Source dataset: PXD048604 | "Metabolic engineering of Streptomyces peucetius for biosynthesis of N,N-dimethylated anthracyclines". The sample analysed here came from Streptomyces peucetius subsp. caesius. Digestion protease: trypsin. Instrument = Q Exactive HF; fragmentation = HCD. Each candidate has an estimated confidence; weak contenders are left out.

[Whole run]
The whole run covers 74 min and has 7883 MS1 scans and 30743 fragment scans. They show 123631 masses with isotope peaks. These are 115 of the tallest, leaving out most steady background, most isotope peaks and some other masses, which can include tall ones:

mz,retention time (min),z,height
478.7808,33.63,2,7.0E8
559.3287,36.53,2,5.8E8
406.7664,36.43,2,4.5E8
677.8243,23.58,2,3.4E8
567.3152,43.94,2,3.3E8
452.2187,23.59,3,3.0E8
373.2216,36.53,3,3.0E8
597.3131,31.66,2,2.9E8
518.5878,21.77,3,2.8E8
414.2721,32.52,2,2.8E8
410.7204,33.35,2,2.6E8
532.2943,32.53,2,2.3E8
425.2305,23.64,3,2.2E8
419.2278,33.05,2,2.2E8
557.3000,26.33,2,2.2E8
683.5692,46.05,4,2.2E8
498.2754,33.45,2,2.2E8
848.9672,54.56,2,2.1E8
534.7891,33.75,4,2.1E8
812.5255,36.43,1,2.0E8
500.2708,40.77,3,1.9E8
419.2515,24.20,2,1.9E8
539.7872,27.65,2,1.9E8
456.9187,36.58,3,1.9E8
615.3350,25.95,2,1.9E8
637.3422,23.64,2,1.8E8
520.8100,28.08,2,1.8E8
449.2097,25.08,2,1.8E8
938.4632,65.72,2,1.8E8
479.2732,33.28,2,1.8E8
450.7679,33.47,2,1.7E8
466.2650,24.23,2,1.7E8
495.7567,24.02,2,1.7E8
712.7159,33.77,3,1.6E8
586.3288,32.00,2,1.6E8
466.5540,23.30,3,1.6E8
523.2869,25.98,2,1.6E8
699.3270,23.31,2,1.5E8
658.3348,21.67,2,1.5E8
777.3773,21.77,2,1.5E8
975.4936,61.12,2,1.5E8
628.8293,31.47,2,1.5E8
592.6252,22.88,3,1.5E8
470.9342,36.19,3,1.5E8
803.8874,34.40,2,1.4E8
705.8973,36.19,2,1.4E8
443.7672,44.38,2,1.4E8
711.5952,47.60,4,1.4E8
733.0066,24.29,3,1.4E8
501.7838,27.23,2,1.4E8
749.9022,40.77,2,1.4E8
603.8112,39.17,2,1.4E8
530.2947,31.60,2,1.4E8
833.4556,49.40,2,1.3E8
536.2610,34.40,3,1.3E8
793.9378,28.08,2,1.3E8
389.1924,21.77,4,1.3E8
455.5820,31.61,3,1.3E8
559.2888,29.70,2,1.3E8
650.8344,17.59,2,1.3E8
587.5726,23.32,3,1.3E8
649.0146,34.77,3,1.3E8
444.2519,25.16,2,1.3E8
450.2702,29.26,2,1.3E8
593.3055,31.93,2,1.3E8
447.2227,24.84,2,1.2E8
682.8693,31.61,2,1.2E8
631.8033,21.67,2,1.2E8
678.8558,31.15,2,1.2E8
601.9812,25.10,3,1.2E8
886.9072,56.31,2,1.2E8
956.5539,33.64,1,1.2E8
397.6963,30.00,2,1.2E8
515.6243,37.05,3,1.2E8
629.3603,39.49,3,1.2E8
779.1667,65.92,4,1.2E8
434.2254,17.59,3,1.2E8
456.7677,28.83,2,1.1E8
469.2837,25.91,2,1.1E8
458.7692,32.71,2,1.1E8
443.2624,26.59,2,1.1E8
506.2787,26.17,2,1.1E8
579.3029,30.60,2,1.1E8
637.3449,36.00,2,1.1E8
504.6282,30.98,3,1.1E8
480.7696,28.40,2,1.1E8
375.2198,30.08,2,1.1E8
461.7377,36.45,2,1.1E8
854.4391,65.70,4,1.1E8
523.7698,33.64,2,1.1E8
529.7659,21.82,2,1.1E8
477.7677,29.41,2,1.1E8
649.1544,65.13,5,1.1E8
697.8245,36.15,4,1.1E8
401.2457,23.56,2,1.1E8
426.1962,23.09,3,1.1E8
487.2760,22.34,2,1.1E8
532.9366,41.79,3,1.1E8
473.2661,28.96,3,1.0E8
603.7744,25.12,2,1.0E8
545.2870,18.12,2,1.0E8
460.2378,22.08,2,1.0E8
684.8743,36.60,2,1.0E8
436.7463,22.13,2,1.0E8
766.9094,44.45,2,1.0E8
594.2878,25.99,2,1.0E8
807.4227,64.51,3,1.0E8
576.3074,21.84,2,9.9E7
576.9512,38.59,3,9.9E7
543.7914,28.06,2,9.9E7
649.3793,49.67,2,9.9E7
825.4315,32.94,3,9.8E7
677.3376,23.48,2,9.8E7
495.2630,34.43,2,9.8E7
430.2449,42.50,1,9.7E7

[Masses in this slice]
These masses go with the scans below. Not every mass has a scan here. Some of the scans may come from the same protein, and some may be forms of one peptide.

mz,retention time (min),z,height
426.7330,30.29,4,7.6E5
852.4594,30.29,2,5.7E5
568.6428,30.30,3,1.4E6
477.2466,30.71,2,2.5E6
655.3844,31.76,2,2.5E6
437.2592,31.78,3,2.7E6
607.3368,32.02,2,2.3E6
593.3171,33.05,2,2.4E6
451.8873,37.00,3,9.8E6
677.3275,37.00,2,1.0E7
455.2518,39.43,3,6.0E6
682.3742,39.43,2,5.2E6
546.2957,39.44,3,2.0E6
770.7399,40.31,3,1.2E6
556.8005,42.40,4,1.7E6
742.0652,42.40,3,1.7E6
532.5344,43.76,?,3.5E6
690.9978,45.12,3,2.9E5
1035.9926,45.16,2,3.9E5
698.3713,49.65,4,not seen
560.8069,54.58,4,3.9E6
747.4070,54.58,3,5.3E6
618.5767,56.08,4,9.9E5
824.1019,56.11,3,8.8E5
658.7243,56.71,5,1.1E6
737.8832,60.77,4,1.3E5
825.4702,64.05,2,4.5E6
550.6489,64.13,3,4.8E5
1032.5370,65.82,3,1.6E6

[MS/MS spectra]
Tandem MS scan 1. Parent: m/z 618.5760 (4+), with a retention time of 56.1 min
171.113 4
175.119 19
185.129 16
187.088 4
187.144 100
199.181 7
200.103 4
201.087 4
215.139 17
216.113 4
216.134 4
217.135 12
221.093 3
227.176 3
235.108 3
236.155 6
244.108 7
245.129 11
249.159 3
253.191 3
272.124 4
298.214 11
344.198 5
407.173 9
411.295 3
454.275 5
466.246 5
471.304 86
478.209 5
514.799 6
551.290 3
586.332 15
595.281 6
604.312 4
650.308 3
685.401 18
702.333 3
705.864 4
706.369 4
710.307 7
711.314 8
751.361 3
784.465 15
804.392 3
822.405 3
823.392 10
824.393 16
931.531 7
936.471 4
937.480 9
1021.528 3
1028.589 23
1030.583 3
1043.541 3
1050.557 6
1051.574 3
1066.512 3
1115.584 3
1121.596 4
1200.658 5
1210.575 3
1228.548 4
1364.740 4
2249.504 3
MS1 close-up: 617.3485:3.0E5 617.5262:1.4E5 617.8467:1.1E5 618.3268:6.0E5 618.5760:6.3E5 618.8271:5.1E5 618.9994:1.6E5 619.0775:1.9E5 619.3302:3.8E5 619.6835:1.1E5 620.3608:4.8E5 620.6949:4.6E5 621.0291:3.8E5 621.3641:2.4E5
Assignment: TLYGWAEASKYATPFVVDPAKR selected as M+1
Match probability: 0.90
From: Phosphoserine aminotransferase (serC, A0ABY6I9B9)
Peak identities:
175.119: y1
471.304: y4
236.155: y4^2
586.332: y5
685.401: y6
784.465: y7
931.531: y8
1028.589: y9
514.799: y9^2
215.139: b2
454.275: y4-NH3
187.144: a2
201.087: internal AE
216.113: internal GW-CO
216.134: internal SK
217.135: internal PF-CO
221.093: internal YG
235.108: internal YA
244.108: internal GW
245.129: internal PF
272.124: internal AEA
344.198: internal PFV
407.173: internal YGW
478.209: internal YGWA

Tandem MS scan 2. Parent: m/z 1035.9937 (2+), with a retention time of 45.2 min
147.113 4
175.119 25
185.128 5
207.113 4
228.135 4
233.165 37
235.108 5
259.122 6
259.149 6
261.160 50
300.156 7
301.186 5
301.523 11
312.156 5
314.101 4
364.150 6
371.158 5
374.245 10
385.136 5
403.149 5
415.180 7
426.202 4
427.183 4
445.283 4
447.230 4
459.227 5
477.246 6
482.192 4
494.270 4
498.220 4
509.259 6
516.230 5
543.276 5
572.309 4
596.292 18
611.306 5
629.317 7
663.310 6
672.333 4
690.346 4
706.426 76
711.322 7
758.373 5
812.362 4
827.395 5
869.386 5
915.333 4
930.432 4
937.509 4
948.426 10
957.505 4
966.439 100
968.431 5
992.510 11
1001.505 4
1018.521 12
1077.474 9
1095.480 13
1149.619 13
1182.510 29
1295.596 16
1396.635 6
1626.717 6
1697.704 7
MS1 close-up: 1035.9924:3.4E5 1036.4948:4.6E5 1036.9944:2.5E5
Assignment: LFIADDTLSEPGTDSSSSTK
Match probability: 0.99
Peak identities:
147.113: y1
509.259: y5
596.292: y6
711.322: y7
812.362: y8
869.386: y9
966.439: y10
1095.480: y11
1182.510: y12
1295.596: y13
1396.635: y14
1626.717: y16
261.160: b2
374.245: b3
445.283: b4
948.426: y10-H2O
1077.474: y11-H2O
758.373: b7-H2O
233.165: a2
185.128: internal IA
300.156: internal IAD
371.158: internal SEPG
403.149: internal ADDT
415.180: internal IADD

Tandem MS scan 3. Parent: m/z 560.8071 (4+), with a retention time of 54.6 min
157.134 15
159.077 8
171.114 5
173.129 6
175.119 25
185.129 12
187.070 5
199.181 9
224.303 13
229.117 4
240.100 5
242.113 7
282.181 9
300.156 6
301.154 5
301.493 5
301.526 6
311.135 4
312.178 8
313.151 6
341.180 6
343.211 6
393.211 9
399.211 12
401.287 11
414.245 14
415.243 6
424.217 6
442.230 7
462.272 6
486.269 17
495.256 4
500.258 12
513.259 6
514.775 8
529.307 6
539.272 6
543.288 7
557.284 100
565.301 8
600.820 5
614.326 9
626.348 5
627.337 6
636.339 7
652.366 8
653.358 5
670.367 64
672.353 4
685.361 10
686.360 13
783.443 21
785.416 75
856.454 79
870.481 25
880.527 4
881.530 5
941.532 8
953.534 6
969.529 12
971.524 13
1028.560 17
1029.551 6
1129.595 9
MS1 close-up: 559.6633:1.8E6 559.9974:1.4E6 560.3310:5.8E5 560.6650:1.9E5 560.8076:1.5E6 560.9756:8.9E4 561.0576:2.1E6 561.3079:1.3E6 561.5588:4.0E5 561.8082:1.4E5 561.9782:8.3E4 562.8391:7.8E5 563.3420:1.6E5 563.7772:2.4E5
Assignment: VRTEALDALAATGTSLLGTSHR
Match probability: 0.99
From: Phosphoserine aminotransferase (serC, A0ABY6I9B9)
Peak identities:
175.119: y1
312.178: y2
399.211: y3
500.258: y4
557.284: y5
670.367: y6
783.443: y7
870.481: y8
971.524: y9
1028.560: y10
514.775: y10^2
1129.595: y11
565.301: y11^2
600.820: y12^2
636.339: y13^2
486.269: b4
785.416: b7
393.211: b7^2
856.454: b8
969.529: b9
539.272: y5-H2O
627.337: y13-H2O^2
653.358: b6-NH3
157.134: internal AL-CO
159.077: internal TG
171.114: internal LG
185.129: internal AL
187.070: internal DA
229.117: internal LD
300.156: internal ALD
Likely co-fragmented peptide: KVPALIEQLAAEAPAR (3+, m/z 559.66): y3 343.211, y4 414.245, y5 543.288, y6 614.326, y7 685.361

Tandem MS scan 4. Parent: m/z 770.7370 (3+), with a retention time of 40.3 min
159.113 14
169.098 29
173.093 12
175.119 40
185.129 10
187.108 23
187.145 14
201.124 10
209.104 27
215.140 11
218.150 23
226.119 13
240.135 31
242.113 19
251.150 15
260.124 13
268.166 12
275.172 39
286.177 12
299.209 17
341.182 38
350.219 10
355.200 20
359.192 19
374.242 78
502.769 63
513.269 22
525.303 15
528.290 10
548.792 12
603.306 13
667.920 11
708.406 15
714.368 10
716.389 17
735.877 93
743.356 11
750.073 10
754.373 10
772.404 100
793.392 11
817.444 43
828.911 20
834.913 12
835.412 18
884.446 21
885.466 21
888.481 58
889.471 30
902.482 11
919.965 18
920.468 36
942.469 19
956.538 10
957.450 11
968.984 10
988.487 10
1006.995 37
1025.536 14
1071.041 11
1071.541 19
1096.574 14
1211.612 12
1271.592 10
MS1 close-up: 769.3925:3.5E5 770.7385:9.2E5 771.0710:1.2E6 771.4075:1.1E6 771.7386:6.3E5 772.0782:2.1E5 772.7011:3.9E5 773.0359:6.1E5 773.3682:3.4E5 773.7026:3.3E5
Assignment: VSATIAVKDVDDAHATLNDVGAK
Match probability: 0.99
Peak identities:
218.150: y2
275.172: y3
374.242: y4
603.306: y6
716.389: y7
817.444: y8
888.481: y9
1025.536: y10
513.269: y10^2
1096.574: y11
548.792: y11^2
1211.612: y12
834.913: y16^2
884.446: y17^2
919.965: y18^2
187.108: b2
359.192: b4
968.984: b19^2
201.124: y2-NH3
169.098: b2-H2O
240.135: b3-H2O
341.182: b4-H2O
525.303: b6-H2O
159.113: a2
173.093: internal AT
185.129: internal IA
187.145: internal TI-CO
209.104: internal AH
215.140: internal TI
242.113: internal SAT-H2O
260.124: internal SAT
268.166: internal ATI-H2O
286.177: internal ATI
299.209: internal AVK
835.412: y16^2 13C
920.468: y18^2 13C

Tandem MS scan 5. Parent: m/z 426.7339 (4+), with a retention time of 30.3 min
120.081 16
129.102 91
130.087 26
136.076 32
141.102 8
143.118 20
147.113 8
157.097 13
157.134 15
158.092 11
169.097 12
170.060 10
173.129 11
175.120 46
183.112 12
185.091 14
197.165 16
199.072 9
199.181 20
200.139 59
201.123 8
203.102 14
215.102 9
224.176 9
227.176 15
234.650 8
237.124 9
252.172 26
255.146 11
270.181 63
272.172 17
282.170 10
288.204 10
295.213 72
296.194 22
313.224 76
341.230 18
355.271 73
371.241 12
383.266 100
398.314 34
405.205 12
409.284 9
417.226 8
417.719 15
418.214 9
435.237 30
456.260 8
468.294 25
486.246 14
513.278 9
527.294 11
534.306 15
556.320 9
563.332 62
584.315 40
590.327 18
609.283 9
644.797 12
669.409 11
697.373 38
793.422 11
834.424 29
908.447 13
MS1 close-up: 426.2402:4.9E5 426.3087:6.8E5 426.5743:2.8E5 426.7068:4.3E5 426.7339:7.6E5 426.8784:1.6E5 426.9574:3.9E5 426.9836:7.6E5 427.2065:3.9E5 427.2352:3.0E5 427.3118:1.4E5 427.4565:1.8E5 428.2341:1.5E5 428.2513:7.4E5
Assignment: ALRAN(deam)GIVDTEPYRK
Match probability: 0.98
From: Phosphoserine aminotransferase (serC, A0ABY6I9B9)
Peak identities:
147.113: y1
563.332: y4
282.170: y4^2
793.422: y6
908.447: y7
341.230: b3
527.294: b5
584.315: b6
129.102: y1-H2O
130.087: y1-NH3
255.146: b5-H2O^2
157.134: a2
556.320: a6
136.076: Imm-Y

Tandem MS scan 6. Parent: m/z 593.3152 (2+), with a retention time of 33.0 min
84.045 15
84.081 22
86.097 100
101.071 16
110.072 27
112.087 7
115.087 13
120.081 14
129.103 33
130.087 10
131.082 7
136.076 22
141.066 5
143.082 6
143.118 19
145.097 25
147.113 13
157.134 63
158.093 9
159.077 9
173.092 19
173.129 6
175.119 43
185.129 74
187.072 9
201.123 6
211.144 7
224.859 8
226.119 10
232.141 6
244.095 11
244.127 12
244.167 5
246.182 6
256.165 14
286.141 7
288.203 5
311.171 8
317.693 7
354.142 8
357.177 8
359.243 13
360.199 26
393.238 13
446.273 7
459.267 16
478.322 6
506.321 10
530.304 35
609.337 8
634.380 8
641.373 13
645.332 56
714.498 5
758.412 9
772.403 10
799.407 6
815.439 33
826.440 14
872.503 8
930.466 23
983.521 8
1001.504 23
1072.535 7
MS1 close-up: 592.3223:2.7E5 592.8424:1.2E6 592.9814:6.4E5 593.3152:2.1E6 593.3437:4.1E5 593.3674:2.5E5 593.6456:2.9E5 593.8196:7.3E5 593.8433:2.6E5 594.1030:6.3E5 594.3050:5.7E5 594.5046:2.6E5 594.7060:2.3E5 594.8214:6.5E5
Assignment: LAADGIDAVGAGR
Match probability: 0.99
Peak identities:
175.119: y1
232.141: y2
360.199: y4
459.267: y5
530.304: y6
645.332: y7
758.412: y8
815.439: y9
930.466: y10
1001.504: y11
1072.535: y12
185.129: b2
256.165: b3
158.093: y1-NH3
157.134: a2
115.087: internal AA-CO
143.082: internal AA
159.077: internal AD-CO
187.072: internal AD
244.095: internal ADG
286.141: internal DGI
357.177: internal ADGI
86.097: Imm-L/I
112.087: Imm-R-NH3

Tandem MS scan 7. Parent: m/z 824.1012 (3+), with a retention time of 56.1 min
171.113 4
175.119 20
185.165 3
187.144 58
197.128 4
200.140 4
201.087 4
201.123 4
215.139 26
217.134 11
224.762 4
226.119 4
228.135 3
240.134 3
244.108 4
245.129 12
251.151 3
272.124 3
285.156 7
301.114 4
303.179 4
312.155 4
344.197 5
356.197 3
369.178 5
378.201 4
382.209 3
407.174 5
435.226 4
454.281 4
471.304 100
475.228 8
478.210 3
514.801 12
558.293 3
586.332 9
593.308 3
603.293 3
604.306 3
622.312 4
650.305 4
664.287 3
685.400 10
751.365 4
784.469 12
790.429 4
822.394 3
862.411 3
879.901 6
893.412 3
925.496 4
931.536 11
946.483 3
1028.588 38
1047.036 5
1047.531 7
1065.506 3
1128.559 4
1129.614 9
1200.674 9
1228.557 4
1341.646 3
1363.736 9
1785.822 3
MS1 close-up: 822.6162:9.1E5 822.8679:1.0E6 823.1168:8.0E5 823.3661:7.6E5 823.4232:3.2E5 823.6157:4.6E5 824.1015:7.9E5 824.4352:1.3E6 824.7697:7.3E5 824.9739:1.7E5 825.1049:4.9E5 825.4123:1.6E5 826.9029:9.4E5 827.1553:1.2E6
Assignment: TLYGWAEASKYATPFVVDPAKR
Match probability: 0.99
From: Phosphoserine aminotransferase (serC, A0ABY6I9B9)
Peak identities:
175.119: y1
471.304: y4
586.332: y5
685.400: y6
784.469: y7
931.536: y8
1028.588: y9
514.801: y9^2
1200.674: y11
1363.736: y12
925.496: y17^2
1047.036: y19^2
215.139: b2
378.201: b3
435.226: b4
1341.646: b12
454.281: y4-NH3
285.156: y5-NH3^2
197.128: b2-H2O
603.293: b5-H2O
187.144: a2
200.140: internal AK
201.087: internal AE
217.134: internal PF-CO
244.108: internal GW
245.129: internal PF
272.124: internal AEA
312.155: internal VDP
344.197: internal PFV
407.174: internal YGW
478.210: internal YGWA
558.293: internal PFVVD
1047.531: y19^2 13C

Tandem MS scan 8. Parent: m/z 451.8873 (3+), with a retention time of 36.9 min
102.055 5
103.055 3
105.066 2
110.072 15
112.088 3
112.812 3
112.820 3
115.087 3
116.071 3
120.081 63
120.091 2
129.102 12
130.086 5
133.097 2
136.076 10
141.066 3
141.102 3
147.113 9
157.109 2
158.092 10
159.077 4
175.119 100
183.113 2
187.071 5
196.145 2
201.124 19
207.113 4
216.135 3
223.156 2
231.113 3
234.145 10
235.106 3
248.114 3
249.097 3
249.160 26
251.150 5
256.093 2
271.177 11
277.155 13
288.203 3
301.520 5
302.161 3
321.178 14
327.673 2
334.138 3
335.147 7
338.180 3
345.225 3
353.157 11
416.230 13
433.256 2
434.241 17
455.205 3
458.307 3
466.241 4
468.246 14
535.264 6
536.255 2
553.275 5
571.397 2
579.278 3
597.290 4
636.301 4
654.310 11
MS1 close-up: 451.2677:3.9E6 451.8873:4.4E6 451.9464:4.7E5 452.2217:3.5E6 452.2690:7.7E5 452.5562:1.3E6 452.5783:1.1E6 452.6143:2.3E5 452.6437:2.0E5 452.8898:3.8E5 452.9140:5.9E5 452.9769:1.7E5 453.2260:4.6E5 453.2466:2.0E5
Assignment: SQHLSFGEFSSK
Match probability: 0.99
From: Phosphoserine aminotransferase (serC, A0ABY6I9B9)
Peak identities:
147.113: y1
234.145: y2
321.178: y3
468.246: y4
597.290: y5
654.310: y6
353.157: b3
466.241: b4
553.275: b5
129.102: y1-H2O
130.086: y1-NH3
216.135: y2-H2O
579.278: y5-H2O
636.301: y6-H2O
335.147: b3-H2O
535.264: b5-H2O
334.138: internal FGE
102.055: Imm-E
110.072: Imm-H
120.081: Imm-F

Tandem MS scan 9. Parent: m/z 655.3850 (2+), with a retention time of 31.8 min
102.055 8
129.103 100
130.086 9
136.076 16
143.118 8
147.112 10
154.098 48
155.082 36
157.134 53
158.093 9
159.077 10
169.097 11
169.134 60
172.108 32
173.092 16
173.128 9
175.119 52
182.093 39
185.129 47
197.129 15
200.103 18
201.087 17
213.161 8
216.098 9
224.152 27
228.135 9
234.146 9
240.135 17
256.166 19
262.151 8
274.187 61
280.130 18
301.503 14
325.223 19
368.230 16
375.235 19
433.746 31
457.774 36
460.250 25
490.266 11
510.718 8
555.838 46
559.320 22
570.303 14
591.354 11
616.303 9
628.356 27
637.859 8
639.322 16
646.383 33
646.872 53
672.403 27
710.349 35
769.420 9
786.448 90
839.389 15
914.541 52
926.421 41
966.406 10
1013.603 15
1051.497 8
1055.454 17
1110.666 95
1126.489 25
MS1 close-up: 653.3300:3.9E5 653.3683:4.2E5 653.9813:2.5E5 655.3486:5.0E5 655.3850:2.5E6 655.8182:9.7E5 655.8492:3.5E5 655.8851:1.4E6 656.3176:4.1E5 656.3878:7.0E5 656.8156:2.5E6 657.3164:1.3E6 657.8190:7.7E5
Assignment: QAPVKNLVGEVR
Match probability: 0.99
From: Phosphoserine aminotransferase (serC, A0ABY6I9B9)
Peak identities:
175.119: y1
274.187: y2
460.250: y4
559.320: y5
672.403: y6
786.448: y7
914.541: y8
457.774: y8^2
1013.603: y9
1110.666: y10
555.838: y10^2
591.354: y11^2
200.103: b2
158.093: y1-NH3
769.420: y7-NH3
182.093: b2-H2O
280.130: b3-NH3
172.108: a2
646.383: parent-H2O^2
646.872: parent-NH3^2
169.097: internal AP
169.134: internal PV-CO
197.129: internal PV
213.161: internal LV
228.135: internal NL
325.223: internal PVK
102.055: Imm-E

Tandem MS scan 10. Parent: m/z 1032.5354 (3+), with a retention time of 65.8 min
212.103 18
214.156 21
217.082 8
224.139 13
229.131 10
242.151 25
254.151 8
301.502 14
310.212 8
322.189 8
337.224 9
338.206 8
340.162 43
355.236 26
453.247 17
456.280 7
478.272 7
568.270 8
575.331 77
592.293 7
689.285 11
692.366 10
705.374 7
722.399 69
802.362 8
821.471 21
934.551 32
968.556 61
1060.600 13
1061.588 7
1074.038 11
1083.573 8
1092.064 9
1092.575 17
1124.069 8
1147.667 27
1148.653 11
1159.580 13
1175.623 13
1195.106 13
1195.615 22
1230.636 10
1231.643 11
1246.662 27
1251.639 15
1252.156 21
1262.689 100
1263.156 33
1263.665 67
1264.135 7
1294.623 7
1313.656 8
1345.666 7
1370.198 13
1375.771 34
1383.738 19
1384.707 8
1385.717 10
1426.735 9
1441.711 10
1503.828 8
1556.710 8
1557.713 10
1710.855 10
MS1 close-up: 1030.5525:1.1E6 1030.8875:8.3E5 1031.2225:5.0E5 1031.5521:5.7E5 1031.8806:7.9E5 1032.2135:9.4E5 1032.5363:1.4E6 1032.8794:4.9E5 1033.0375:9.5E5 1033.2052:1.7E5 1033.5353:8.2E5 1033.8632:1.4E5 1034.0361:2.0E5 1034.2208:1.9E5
Assignment: unknown
Some peaks fit a peptide that may have been co-isolated: SDFPNQINNVLVFPGVFR (2+, m/z 1032.04): y2 322.189, y5 575.331, b6 689.285, y6 722.399, y7 821.471, y8 934.551, y10 1147.667

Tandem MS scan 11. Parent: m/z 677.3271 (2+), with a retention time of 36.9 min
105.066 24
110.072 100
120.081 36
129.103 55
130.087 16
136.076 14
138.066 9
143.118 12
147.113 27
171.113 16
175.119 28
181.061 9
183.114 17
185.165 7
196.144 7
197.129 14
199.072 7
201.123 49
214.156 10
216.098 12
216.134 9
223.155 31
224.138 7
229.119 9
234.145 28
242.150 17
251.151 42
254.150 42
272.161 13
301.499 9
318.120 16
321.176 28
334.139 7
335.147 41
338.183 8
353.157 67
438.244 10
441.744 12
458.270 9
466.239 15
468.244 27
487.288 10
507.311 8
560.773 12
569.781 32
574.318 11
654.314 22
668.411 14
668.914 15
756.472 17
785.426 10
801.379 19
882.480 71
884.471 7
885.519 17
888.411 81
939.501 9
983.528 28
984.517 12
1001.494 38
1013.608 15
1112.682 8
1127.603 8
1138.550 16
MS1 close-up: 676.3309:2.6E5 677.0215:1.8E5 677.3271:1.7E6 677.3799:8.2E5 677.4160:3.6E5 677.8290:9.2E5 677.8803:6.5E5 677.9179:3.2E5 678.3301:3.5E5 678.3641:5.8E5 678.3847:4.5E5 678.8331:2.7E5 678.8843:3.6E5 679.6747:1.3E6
Same neutral mass as scan 8, in a different charge state and at about the same time. The peaks in common include scan 8's b3, b4, y1, y2, y3, y4 and y6.
Assignment: SQHLSFGEFSSK
Match probability: 0.99
From: Phosphoserine aminotransferase (serC, A0ABY6I9B9)
Peak identities:
147.113: y1
234.145: y2
321.176: y3
468.244: y4
654.314: y6
801.379: y7
888.411: y8
1001.494: y9
1138.550: y10
569.781: y10^2
216.098: b2
353.157: b3
466.239: b4
129.103: y1-H2O
130.087: y1-NH3
216.134: y2-H2O
560.773: y10-H2O^2
199.072: b2-NH3
335.147: b3-H2O
438.244: a4
183.114: internal LS-H2O
201.123: internal LS
223.155: internal HL-CO
251.151: internal HL
334.139: internal FGE
338.183: internal HLS
110.072: Imm-H
120.081: Imm-F
Likely co-fragmented peptide: ASLVTPGGVNSPVR (2+, m/z 677.38): y1 175.119, b3 272.161, y4 458.270, y8 785.426, y9 882.480, y10 983.528

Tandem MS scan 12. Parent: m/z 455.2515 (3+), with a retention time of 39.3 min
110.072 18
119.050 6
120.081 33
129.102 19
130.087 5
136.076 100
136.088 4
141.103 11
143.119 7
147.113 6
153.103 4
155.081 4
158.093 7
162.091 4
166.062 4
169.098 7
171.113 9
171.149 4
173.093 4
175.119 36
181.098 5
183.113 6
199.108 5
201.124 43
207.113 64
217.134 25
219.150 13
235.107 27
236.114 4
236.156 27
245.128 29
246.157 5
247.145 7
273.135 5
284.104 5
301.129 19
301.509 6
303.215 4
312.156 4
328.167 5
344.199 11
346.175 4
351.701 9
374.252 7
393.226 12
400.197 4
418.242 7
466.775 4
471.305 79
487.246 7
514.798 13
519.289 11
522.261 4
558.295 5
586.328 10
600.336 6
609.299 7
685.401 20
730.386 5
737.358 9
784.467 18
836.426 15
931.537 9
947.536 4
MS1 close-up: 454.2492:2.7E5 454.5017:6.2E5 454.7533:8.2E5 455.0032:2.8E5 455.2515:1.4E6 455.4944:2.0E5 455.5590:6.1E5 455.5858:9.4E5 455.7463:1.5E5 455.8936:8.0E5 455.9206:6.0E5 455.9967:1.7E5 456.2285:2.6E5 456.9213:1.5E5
Relative to scan 7, this peptide measures about 1106.55 Da lighter. Shared peaks include that scan's y1, y4, y5, y6, y7, y8 and y9^2.
Assignment: YATPFVVDPAKR
Match probability: 0.99
From: Phosphoserine aminotransferase (serC, A0ABY6I9B9)
Peak identities:
175.119: y1
303.215: y2
374.252: y3
471.305: y4
236.156: y4^2
586.328: y5
685.401: y6
784.467: y7
931.537: y8
514.798: y9^2
235.107: b2
158.093: y1-NH3
207.113: a2
141.103: internal PA-CO
155.081: internal AT-H2O
169.098: internal PA
171.113: internal TP-CO
173.093: internal AT
181.098: internal TP-H2O
199.108: internal TP
217.134: internal PF-CO
219.150: internal FV-CO
245.128: internal PF
247.145: internal FV
312.156: internal VDP
328.167: internal TPF-H2O
344.199: internal PFV
346.175: internal TPF
558.295: internal PFVVD
120.081: Imm-F
136.076: Imm-Y
Likely co-fragmented peptide: DLYHVQSEFAR (3+, m/z 455.56): y2 246.157, y3 393.226, y5 609.299, y6 737.358, y7 836.426

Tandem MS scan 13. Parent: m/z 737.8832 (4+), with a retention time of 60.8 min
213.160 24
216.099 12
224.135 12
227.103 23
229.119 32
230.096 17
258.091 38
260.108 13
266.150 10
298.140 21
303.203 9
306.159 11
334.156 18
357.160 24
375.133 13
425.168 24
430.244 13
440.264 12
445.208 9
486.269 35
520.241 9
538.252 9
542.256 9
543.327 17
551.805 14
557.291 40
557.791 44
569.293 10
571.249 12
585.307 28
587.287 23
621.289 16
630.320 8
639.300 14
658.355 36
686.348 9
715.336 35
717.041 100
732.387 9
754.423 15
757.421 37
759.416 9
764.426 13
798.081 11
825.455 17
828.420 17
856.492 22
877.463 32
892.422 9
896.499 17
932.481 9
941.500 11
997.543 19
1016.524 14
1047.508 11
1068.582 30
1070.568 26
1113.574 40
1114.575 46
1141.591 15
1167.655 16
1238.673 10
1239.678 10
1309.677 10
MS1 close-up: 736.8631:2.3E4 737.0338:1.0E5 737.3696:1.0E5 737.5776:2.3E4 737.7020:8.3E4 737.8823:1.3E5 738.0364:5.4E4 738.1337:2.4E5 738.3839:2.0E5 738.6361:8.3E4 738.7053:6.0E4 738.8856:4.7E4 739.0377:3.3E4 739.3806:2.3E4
Assignment: DLINTPPN(deam)DLTPEAFAAVATAAGKEHGVK
Match probability: 0.80
Alternatives: DLINTPPNDLTPEAFAAVATAAGKEHGVK selected as M+1 - 0.05
Peak identities (first sequence):
303.203: y3
440.264: y4
754.423: y7
825.455: y8
896.499: y9
997.543: y10
1068.582: y11
1167.655: y12
1238.673: y13
486.269: y15^3
764.426: y16^2
877.463: y18^2
585.307: y18^3
798.081: y24^3
229.119: b2
557.291: b5
298.140: internal PEA
425.168: internal PPN(deam)D
445.208: internal PEAF
538.252: internal PPN(deam)DL
587.287: internal PEAFAA
639.300: internal PPN(deam)DLT
1239.678: y13 13C

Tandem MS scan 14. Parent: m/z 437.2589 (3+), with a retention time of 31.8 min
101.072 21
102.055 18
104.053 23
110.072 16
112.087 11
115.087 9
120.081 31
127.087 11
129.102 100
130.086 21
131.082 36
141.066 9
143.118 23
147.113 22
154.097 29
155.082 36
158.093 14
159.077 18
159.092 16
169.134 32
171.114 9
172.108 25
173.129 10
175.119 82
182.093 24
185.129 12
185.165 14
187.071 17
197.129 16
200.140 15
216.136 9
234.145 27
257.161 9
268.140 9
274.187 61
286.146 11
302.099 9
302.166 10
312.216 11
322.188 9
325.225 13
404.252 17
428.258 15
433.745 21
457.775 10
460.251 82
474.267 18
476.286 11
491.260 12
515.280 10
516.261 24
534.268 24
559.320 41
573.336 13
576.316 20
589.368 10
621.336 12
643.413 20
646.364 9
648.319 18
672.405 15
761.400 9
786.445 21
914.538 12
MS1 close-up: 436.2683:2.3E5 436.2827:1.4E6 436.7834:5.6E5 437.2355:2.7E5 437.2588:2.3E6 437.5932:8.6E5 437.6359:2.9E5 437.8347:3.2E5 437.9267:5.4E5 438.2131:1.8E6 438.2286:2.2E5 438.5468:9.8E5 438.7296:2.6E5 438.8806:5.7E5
The same neutral mass as scan 9, in a different charge state and at about the same time. The peaks in common include that scan's y1, y2, y4, y5, y6, y7, y8 and y8^2.
Assignment: QAPVKNLVGEVR
Match probability: 0.99
From: Phosphoserine aminotransferase (serC, A0ABY6I9B9)
Peak identities:
175.119: y1
274.187: y2
460.251: y4
559.320: y5
672.405: y6
786.445: y7
914.538: y8
457.775: y8^2
158.093: y1-NH3
257.161: y2-NH3
182.093: b2-H2O
621.336: b6-NH3
101.072: a1
172.108: a2
325.225: internal PVK
102.055: Imm-E
112.087: Imm-R-NH3

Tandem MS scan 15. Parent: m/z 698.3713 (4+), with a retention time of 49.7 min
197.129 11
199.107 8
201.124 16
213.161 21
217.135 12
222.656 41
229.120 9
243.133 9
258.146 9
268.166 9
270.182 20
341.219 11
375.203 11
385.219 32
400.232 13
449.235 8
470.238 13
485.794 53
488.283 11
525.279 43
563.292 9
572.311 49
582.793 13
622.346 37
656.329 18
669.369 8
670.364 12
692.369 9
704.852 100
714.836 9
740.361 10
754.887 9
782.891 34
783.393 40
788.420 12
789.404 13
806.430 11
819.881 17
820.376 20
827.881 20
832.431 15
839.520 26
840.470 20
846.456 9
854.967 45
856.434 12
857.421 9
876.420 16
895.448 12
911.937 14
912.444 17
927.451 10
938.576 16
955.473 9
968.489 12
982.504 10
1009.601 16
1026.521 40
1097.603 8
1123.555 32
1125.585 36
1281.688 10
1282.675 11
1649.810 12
Assignment: LDEVGRADVAVVGVPFDSGVSYRPGAR selected as M+2
Match probability: 0.98
From: Agmatinase (speB, A0ABY6I5F6)
Peak identities:
400.232: y4
806.430: y7
525.279: y10^2
582.793: y11^2
656.329: y12^2
704.852: y13^2
470.238: y13^3
782.891: y15^2
832.431: y16^2
229.120: b2
670.364: b6
955.473: b9
1026.521: b10
1125.585: b11
563.292: b11^2
1281.688: b13
788.420: y7-H2O
789.404: y7-NH3
201.124: a2
1097.603: a11
270.182: internal VAV
783.393: y15^2 13C

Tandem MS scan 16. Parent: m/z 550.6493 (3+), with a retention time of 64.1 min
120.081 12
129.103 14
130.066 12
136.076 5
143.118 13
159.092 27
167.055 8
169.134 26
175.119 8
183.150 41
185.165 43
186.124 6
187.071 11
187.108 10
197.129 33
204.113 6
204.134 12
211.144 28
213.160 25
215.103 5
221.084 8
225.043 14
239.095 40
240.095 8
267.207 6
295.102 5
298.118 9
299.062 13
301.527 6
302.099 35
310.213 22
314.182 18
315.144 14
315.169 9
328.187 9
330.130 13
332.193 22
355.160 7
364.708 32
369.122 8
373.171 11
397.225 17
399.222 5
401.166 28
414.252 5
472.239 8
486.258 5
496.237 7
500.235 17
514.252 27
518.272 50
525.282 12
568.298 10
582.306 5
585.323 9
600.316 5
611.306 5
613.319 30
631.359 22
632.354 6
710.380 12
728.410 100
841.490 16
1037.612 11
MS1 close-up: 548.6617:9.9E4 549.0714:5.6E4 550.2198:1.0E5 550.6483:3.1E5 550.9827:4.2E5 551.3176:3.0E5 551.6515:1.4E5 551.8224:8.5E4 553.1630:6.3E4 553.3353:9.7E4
Assignment: IVADDVPVLPLWQGK
Match probability: 0.99
Peak identities:
204.134: y2
332.193: y3
518.272: y4
631.359: y5
728.410: y6
364.708: y6^2
841.490: y7
1037.612: y9
213.160: b2
399.222: b4
514.252: b5
613.319: b6
710.380: b7
129.103: y1-H2O
186.124: y2-H2O
187.108: y2-NH3
314.182: y3-H2O
315.169: y3-NH3
496.237: b5-H2O
185.165: a2
486.258: a5
585.323: a6
169.134: internal VP-CO
183.150: internal LP-CO
187.071: internal AD
197.129: internal VP
211.144: internal LP
215.103: internal DV
302.099: internal ADD
310.213: internal PVL
315.144: internal WQ
330.130: internal DDV
397.225: internal PLW
401.166: internal VADD
525.282: internal PLWQ
582.306: internal PLWQG
159.092: Imm-W

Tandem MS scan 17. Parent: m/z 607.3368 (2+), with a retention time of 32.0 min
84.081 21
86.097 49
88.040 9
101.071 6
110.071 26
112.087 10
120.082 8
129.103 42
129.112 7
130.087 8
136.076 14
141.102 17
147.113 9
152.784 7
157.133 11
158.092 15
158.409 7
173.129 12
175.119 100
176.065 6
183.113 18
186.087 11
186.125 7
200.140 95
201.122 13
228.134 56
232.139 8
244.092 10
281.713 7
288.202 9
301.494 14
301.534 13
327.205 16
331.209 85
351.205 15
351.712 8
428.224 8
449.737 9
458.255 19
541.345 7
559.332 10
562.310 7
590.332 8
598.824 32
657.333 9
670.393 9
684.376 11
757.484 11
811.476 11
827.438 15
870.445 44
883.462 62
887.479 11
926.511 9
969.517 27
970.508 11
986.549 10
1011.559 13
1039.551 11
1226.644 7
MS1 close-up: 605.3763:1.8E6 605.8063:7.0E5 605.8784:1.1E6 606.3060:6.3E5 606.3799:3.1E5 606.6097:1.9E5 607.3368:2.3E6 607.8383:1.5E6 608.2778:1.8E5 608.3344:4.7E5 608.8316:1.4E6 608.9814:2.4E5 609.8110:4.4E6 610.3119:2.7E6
Assignment: NLVGEVRDGVR
Match probability: 0.95
From: Phosphoserine aminotransferase (serC, A0ABY6I9B9)
Peak identities:
175.119: y1
331.209: y3
351.205: y6^2
887.479: y8
986.549: y9
228.134: b2
327.205: b3
883.462: b8
1039.551: b10
158.092: y1-NH3
428.224: y4-H2O
684.376: y6-NH3
870.445: y8-NH3
969.517: y9-NH3
200.140: a2
1011.559: a10
598.824: parent-NH3^2
86.097: Imm-L/I
88.040: Imm-D
112.087: Imm-R-NH3

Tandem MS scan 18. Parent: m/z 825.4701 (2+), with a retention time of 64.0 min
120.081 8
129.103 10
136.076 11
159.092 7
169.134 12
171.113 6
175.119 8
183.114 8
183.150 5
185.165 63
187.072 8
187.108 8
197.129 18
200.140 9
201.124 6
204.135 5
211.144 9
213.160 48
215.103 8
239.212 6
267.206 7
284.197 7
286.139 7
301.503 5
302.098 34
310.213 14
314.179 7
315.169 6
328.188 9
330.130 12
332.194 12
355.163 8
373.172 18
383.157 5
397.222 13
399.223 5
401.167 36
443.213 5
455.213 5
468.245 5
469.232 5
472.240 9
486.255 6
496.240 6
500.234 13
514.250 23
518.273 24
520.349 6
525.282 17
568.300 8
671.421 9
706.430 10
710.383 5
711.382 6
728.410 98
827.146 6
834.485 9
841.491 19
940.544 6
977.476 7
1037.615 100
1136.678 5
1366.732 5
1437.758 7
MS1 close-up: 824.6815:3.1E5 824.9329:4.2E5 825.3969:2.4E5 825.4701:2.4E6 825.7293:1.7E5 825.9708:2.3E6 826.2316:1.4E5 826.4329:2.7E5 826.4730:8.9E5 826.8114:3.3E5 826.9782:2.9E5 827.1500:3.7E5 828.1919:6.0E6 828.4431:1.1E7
Same neutral mass as scan 16, at another charge and at about the same time. Recurring here: scan 16's b4, b5, y2, y3, y4, y6, y7 and y9.
Assignment: IVADDVPVLPLWQGK
Match probability: 0.99
Peak identities:
204.135: y2
332.194: y3
518.273: y4
728.410: y6
841.491: y7
1037.615: y9
1136.678: y10
1366.732: y12
1437.758: y13
213.160: b2
284.197: b3
399.223: b4
514.250: b5
129.103: y1-H2O
187.108: y2-NH3
314.179: y3-H2O
315.169: y3-NH3
711.382: y6-NH3
496.240: b5-H2O
185.165: a2
486.255: a5
169.134: internal VP-CO
171.113: internal VA
183.150: internal LP-CO
187.072: internal AD
197.129: internal VP
211.144: internal LP
215.103: internal DV
286.139: internal VAD
302.098: internal ADD
310.213: internal PVL
330.130: internal DDV
397.222: internal PLW
401.167: internal VADD
520.349: internal PVLPL
525.282: internal PLWQ
706.430: internal PVLPLW
159.092: Imm-W

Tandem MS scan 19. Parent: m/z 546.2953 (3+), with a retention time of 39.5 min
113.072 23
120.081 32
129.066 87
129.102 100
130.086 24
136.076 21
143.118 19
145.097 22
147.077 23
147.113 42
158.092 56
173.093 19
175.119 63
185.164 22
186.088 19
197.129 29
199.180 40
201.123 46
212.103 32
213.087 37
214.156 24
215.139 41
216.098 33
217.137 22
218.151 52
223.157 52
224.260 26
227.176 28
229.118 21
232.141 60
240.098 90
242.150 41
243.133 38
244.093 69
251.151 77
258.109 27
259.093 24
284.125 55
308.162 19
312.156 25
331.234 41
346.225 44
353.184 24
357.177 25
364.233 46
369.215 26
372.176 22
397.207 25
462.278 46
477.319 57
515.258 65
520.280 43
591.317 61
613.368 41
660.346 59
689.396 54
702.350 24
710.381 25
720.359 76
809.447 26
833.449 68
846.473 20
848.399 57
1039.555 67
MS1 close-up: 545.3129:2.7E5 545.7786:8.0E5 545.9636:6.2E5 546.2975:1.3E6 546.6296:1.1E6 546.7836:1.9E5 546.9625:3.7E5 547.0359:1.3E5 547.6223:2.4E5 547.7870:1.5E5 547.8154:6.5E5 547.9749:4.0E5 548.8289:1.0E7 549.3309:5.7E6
Assignment: (cam)-ADIQIPADIKPADGR
Match probability: 0.85
From: Phosphoserine aminotransferase (serC, A0ABY6I9B9)
Peak identities:
175.119: y1
232.141: y2
515.258: y5
1039.555: y10
520.280: y10^2
129.066: b1
244.093: b2
357.177: b3
158.092: y1-NH3
216.098: a2
284.125: internal PAD
397.207: internal IPAD

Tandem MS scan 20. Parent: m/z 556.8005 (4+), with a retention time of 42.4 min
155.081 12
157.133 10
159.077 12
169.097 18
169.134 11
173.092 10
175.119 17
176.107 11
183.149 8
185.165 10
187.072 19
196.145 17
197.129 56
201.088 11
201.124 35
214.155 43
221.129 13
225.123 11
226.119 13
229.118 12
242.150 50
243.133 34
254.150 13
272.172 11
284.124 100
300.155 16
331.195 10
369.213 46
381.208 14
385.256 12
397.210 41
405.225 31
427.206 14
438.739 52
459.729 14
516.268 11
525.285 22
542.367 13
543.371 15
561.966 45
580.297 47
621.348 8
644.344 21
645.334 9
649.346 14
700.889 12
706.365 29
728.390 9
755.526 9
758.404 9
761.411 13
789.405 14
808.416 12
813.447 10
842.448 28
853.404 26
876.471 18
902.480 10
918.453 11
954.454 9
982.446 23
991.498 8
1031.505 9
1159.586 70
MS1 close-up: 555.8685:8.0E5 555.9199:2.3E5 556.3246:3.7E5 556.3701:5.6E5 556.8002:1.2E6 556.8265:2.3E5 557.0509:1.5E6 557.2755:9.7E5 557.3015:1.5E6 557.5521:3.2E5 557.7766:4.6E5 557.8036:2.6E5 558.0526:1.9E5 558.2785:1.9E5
Assignment: ADIQIPADIKPADGRFGAGPSK
Match probability: 0.99
From: Phosphoserine aminotransferase (serC, A0ABY6I9B9)
Peak identities:
331.195: y3
876.471: y9
438.739: y9^2
991.498: y10
1159.586: y12
580.297: y12^2
644.344: y13^2
700.889: y14^2
758.404: y15^2
842.448: y17^2
561.966: y17^3
187.072: b2
300.155: b3
221.129: y5-H2O^2
645.334: y7-H2O
159.077: a2
226.119: internal AGP
284.124: internal PAD
397.210: internal IPAD

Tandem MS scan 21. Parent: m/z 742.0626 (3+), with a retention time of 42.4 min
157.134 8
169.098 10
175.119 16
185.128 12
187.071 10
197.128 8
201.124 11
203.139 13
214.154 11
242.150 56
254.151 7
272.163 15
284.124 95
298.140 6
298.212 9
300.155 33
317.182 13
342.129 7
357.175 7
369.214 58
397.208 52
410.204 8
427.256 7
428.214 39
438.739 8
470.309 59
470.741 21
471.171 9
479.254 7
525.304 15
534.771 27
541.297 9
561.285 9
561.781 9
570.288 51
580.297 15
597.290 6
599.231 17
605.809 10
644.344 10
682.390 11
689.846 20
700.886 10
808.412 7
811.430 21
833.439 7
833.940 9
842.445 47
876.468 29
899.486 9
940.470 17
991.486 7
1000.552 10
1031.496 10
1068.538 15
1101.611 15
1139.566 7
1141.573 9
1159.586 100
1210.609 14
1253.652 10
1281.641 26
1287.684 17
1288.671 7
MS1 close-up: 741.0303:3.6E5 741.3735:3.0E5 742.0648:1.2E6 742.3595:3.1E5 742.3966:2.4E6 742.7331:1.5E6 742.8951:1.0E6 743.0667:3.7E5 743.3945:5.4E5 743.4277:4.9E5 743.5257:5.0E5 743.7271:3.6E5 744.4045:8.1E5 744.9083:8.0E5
The same neutral mass as scan 20, at another charge and at about the same time. Shared peaks include scan 20's b3, y9, y9^2, y12, y12^2, y13^2, y14^2 and y17^2.
Assignment: ADIQIPADIKPADGRFGAGPSK
Match probability: 0.90
From: Phosphoserine aminotransferase (serC, A0ABY6I9B9)
Peak identities:
876.468: y9
438.739: y9^2
1159.586: y12
580.297: y12^2
1287.684: y13
644.344: y13^2
700.886: y14^2
842.445: y17^2
187.071: b2
300.155: b3
428.214: b4
541.297: b5
1141.573: y12-H2O
833.439: y17-H2O^2
410.204: b4-H2O
272.163: a3
284.124: internal PAD
357.175: internal DIQ
397.208: internal IPAD
525.304: internal PADIK
833.940: y17-H2O^2 13C

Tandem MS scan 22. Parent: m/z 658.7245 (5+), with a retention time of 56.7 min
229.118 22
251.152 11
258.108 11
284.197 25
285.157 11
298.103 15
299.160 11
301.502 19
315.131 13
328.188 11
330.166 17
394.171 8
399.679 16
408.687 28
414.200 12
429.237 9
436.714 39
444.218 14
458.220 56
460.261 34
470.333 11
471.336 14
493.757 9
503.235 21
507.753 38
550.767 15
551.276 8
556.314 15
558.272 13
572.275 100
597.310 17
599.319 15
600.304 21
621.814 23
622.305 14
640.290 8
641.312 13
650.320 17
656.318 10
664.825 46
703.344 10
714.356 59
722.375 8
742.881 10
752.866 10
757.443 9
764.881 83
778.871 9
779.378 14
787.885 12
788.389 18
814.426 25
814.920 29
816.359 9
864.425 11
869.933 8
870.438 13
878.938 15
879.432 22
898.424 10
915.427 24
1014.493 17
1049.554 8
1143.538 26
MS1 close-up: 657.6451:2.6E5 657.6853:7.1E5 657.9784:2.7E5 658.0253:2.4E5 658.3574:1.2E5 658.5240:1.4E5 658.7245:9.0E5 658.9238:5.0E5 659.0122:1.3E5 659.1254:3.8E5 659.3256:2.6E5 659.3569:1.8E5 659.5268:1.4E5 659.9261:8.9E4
Assignment: MVEPTVSAAEQELFGGPLRYNTAWAEHER selected as M+1
Match probability: 0.60
Peak identities:
641.312: y5
414.200: y6^2
898.424: y7
878.938: y15^2
558.272: b5
1143.538: b11
764.881: y12-NH3^2
869.933: y15-H2O^2
870.438: y15-NH3^2
879.432: y15^2 13C

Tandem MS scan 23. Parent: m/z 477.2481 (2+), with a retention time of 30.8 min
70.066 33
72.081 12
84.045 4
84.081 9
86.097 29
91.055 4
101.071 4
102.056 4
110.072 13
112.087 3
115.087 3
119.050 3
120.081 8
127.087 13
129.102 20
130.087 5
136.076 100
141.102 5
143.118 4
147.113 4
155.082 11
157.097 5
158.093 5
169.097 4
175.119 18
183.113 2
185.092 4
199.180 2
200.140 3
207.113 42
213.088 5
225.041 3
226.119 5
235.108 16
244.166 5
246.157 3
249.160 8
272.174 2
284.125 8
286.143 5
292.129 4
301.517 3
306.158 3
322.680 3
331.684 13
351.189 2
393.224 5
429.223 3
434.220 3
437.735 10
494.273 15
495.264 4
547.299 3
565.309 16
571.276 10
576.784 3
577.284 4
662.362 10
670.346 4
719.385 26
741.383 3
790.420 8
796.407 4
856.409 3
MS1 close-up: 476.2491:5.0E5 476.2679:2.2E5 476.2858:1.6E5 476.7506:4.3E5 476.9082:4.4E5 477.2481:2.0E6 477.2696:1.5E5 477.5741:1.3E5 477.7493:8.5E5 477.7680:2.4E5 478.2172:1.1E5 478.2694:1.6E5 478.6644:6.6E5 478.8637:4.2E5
Assignment: YAGPATFAR
Match probability: 0.99
From: Agmatinase (speB, A0ABY6I5F6)
Peak identities:
175.119: y1
246.157: y2
393.224: y3
494.273: y4
565.309: y5
662.362: y6
331.684: y6^2
719.385: y7
790.420: y8
235.108: b2
292.129: b3
158.093: y1-NH3
547.299: y5-H2O
322.680: y6-H2O^2
351.189: y7-H2O^2
207.113: a2
127.087: internal GP-CO
141.102: internal PA-CO
155.082: internal GP
169.097: internal PA
226.119: internal AGP
70.066: Imm-P
112.087: Imm-R-NH3
120.081: Imm-F
136.076: Imm-Y

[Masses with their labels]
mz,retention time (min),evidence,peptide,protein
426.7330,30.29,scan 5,ALRAN(deam)GIVDTEPYRK,serC
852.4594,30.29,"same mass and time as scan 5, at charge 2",ALRAN(deam)GIVDTEPYRK,serC
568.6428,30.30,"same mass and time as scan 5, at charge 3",ALRAN(deam)GIVDTEPYRK,serC
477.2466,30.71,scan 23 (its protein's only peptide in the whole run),YAGPATFAR,speB (rests on one peptide)
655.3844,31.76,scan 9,QAPVKNLVGEVR,serC
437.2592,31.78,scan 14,QAPVKNLVGEVR,serC
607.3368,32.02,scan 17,NLVGEVRDGVR,serC
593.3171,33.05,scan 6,LAADGIDAVGAGR,-
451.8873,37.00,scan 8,SQHLSFGEFSSK,serC
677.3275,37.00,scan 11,SQHLSFGEFSSK,serC
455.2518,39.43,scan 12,YATPFVVDPAKR,serC
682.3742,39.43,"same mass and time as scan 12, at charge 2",YATPFVVDPAKR,serC
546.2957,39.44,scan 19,(cam)-ADIQIPADIKPADGR,serC
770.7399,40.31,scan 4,VSATIAVKDVDDAHATLNDVGAK,-
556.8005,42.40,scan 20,ADIQIPADIKPADGRFGAGPSK,serC
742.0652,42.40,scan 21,ADIQIPADIKPADGRFGAGPSK,serC
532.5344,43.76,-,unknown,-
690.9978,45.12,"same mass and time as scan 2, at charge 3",LFIADDTLSEPGTDSSSSTK,-
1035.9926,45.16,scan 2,LFIADDTLSEPGTDSSSSTK,-
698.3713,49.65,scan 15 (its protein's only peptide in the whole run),LDEVGRADVAVVGVPFDSGVSYRPGAR selected as M+2,speB (rests on one peptide)
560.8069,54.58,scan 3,VRTEALDALAATGTSLLGTSHR,serC
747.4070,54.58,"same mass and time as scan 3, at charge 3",VRTEALDALAATGTSLLGTSHR,serC
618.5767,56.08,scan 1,TLYGWAEASKYATPFVVDPAKR selected as M+1,serC
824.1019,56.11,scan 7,TLYGWAEASKYATPFVVDPAKR,serC
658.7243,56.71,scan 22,MVEPTVSAAEQELFGGPLRYNTAWAEHER selected as M+1 (uncertain),-
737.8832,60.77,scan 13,DLINTPPN(deam)DLTPEAFAAVATAAGKEHGVK (uncertain),-
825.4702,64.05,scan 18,IVADDVPVLPLWQGK,-
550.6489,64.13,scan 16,IVADDVPVLPLWQGK,-
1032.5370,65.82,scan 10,unknown,-

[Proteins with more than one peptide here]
- Scans 1, 3, 5, 7, 8, 9, 11, 12, 14, 17, 19, 20 and 21: 9 peptides of Phosphoserine aminotransferase (serC, A0ABY6I9B9). These scans cover residues 2-61, 95-106, 283-304 and 325-339 of its 372 residues.
- Scans 15 and 23: 2 peptides of Agmatinase (speB, A0ABY6I5F6). These scans cover residues 19-27 and 31-57 of its 323 residues.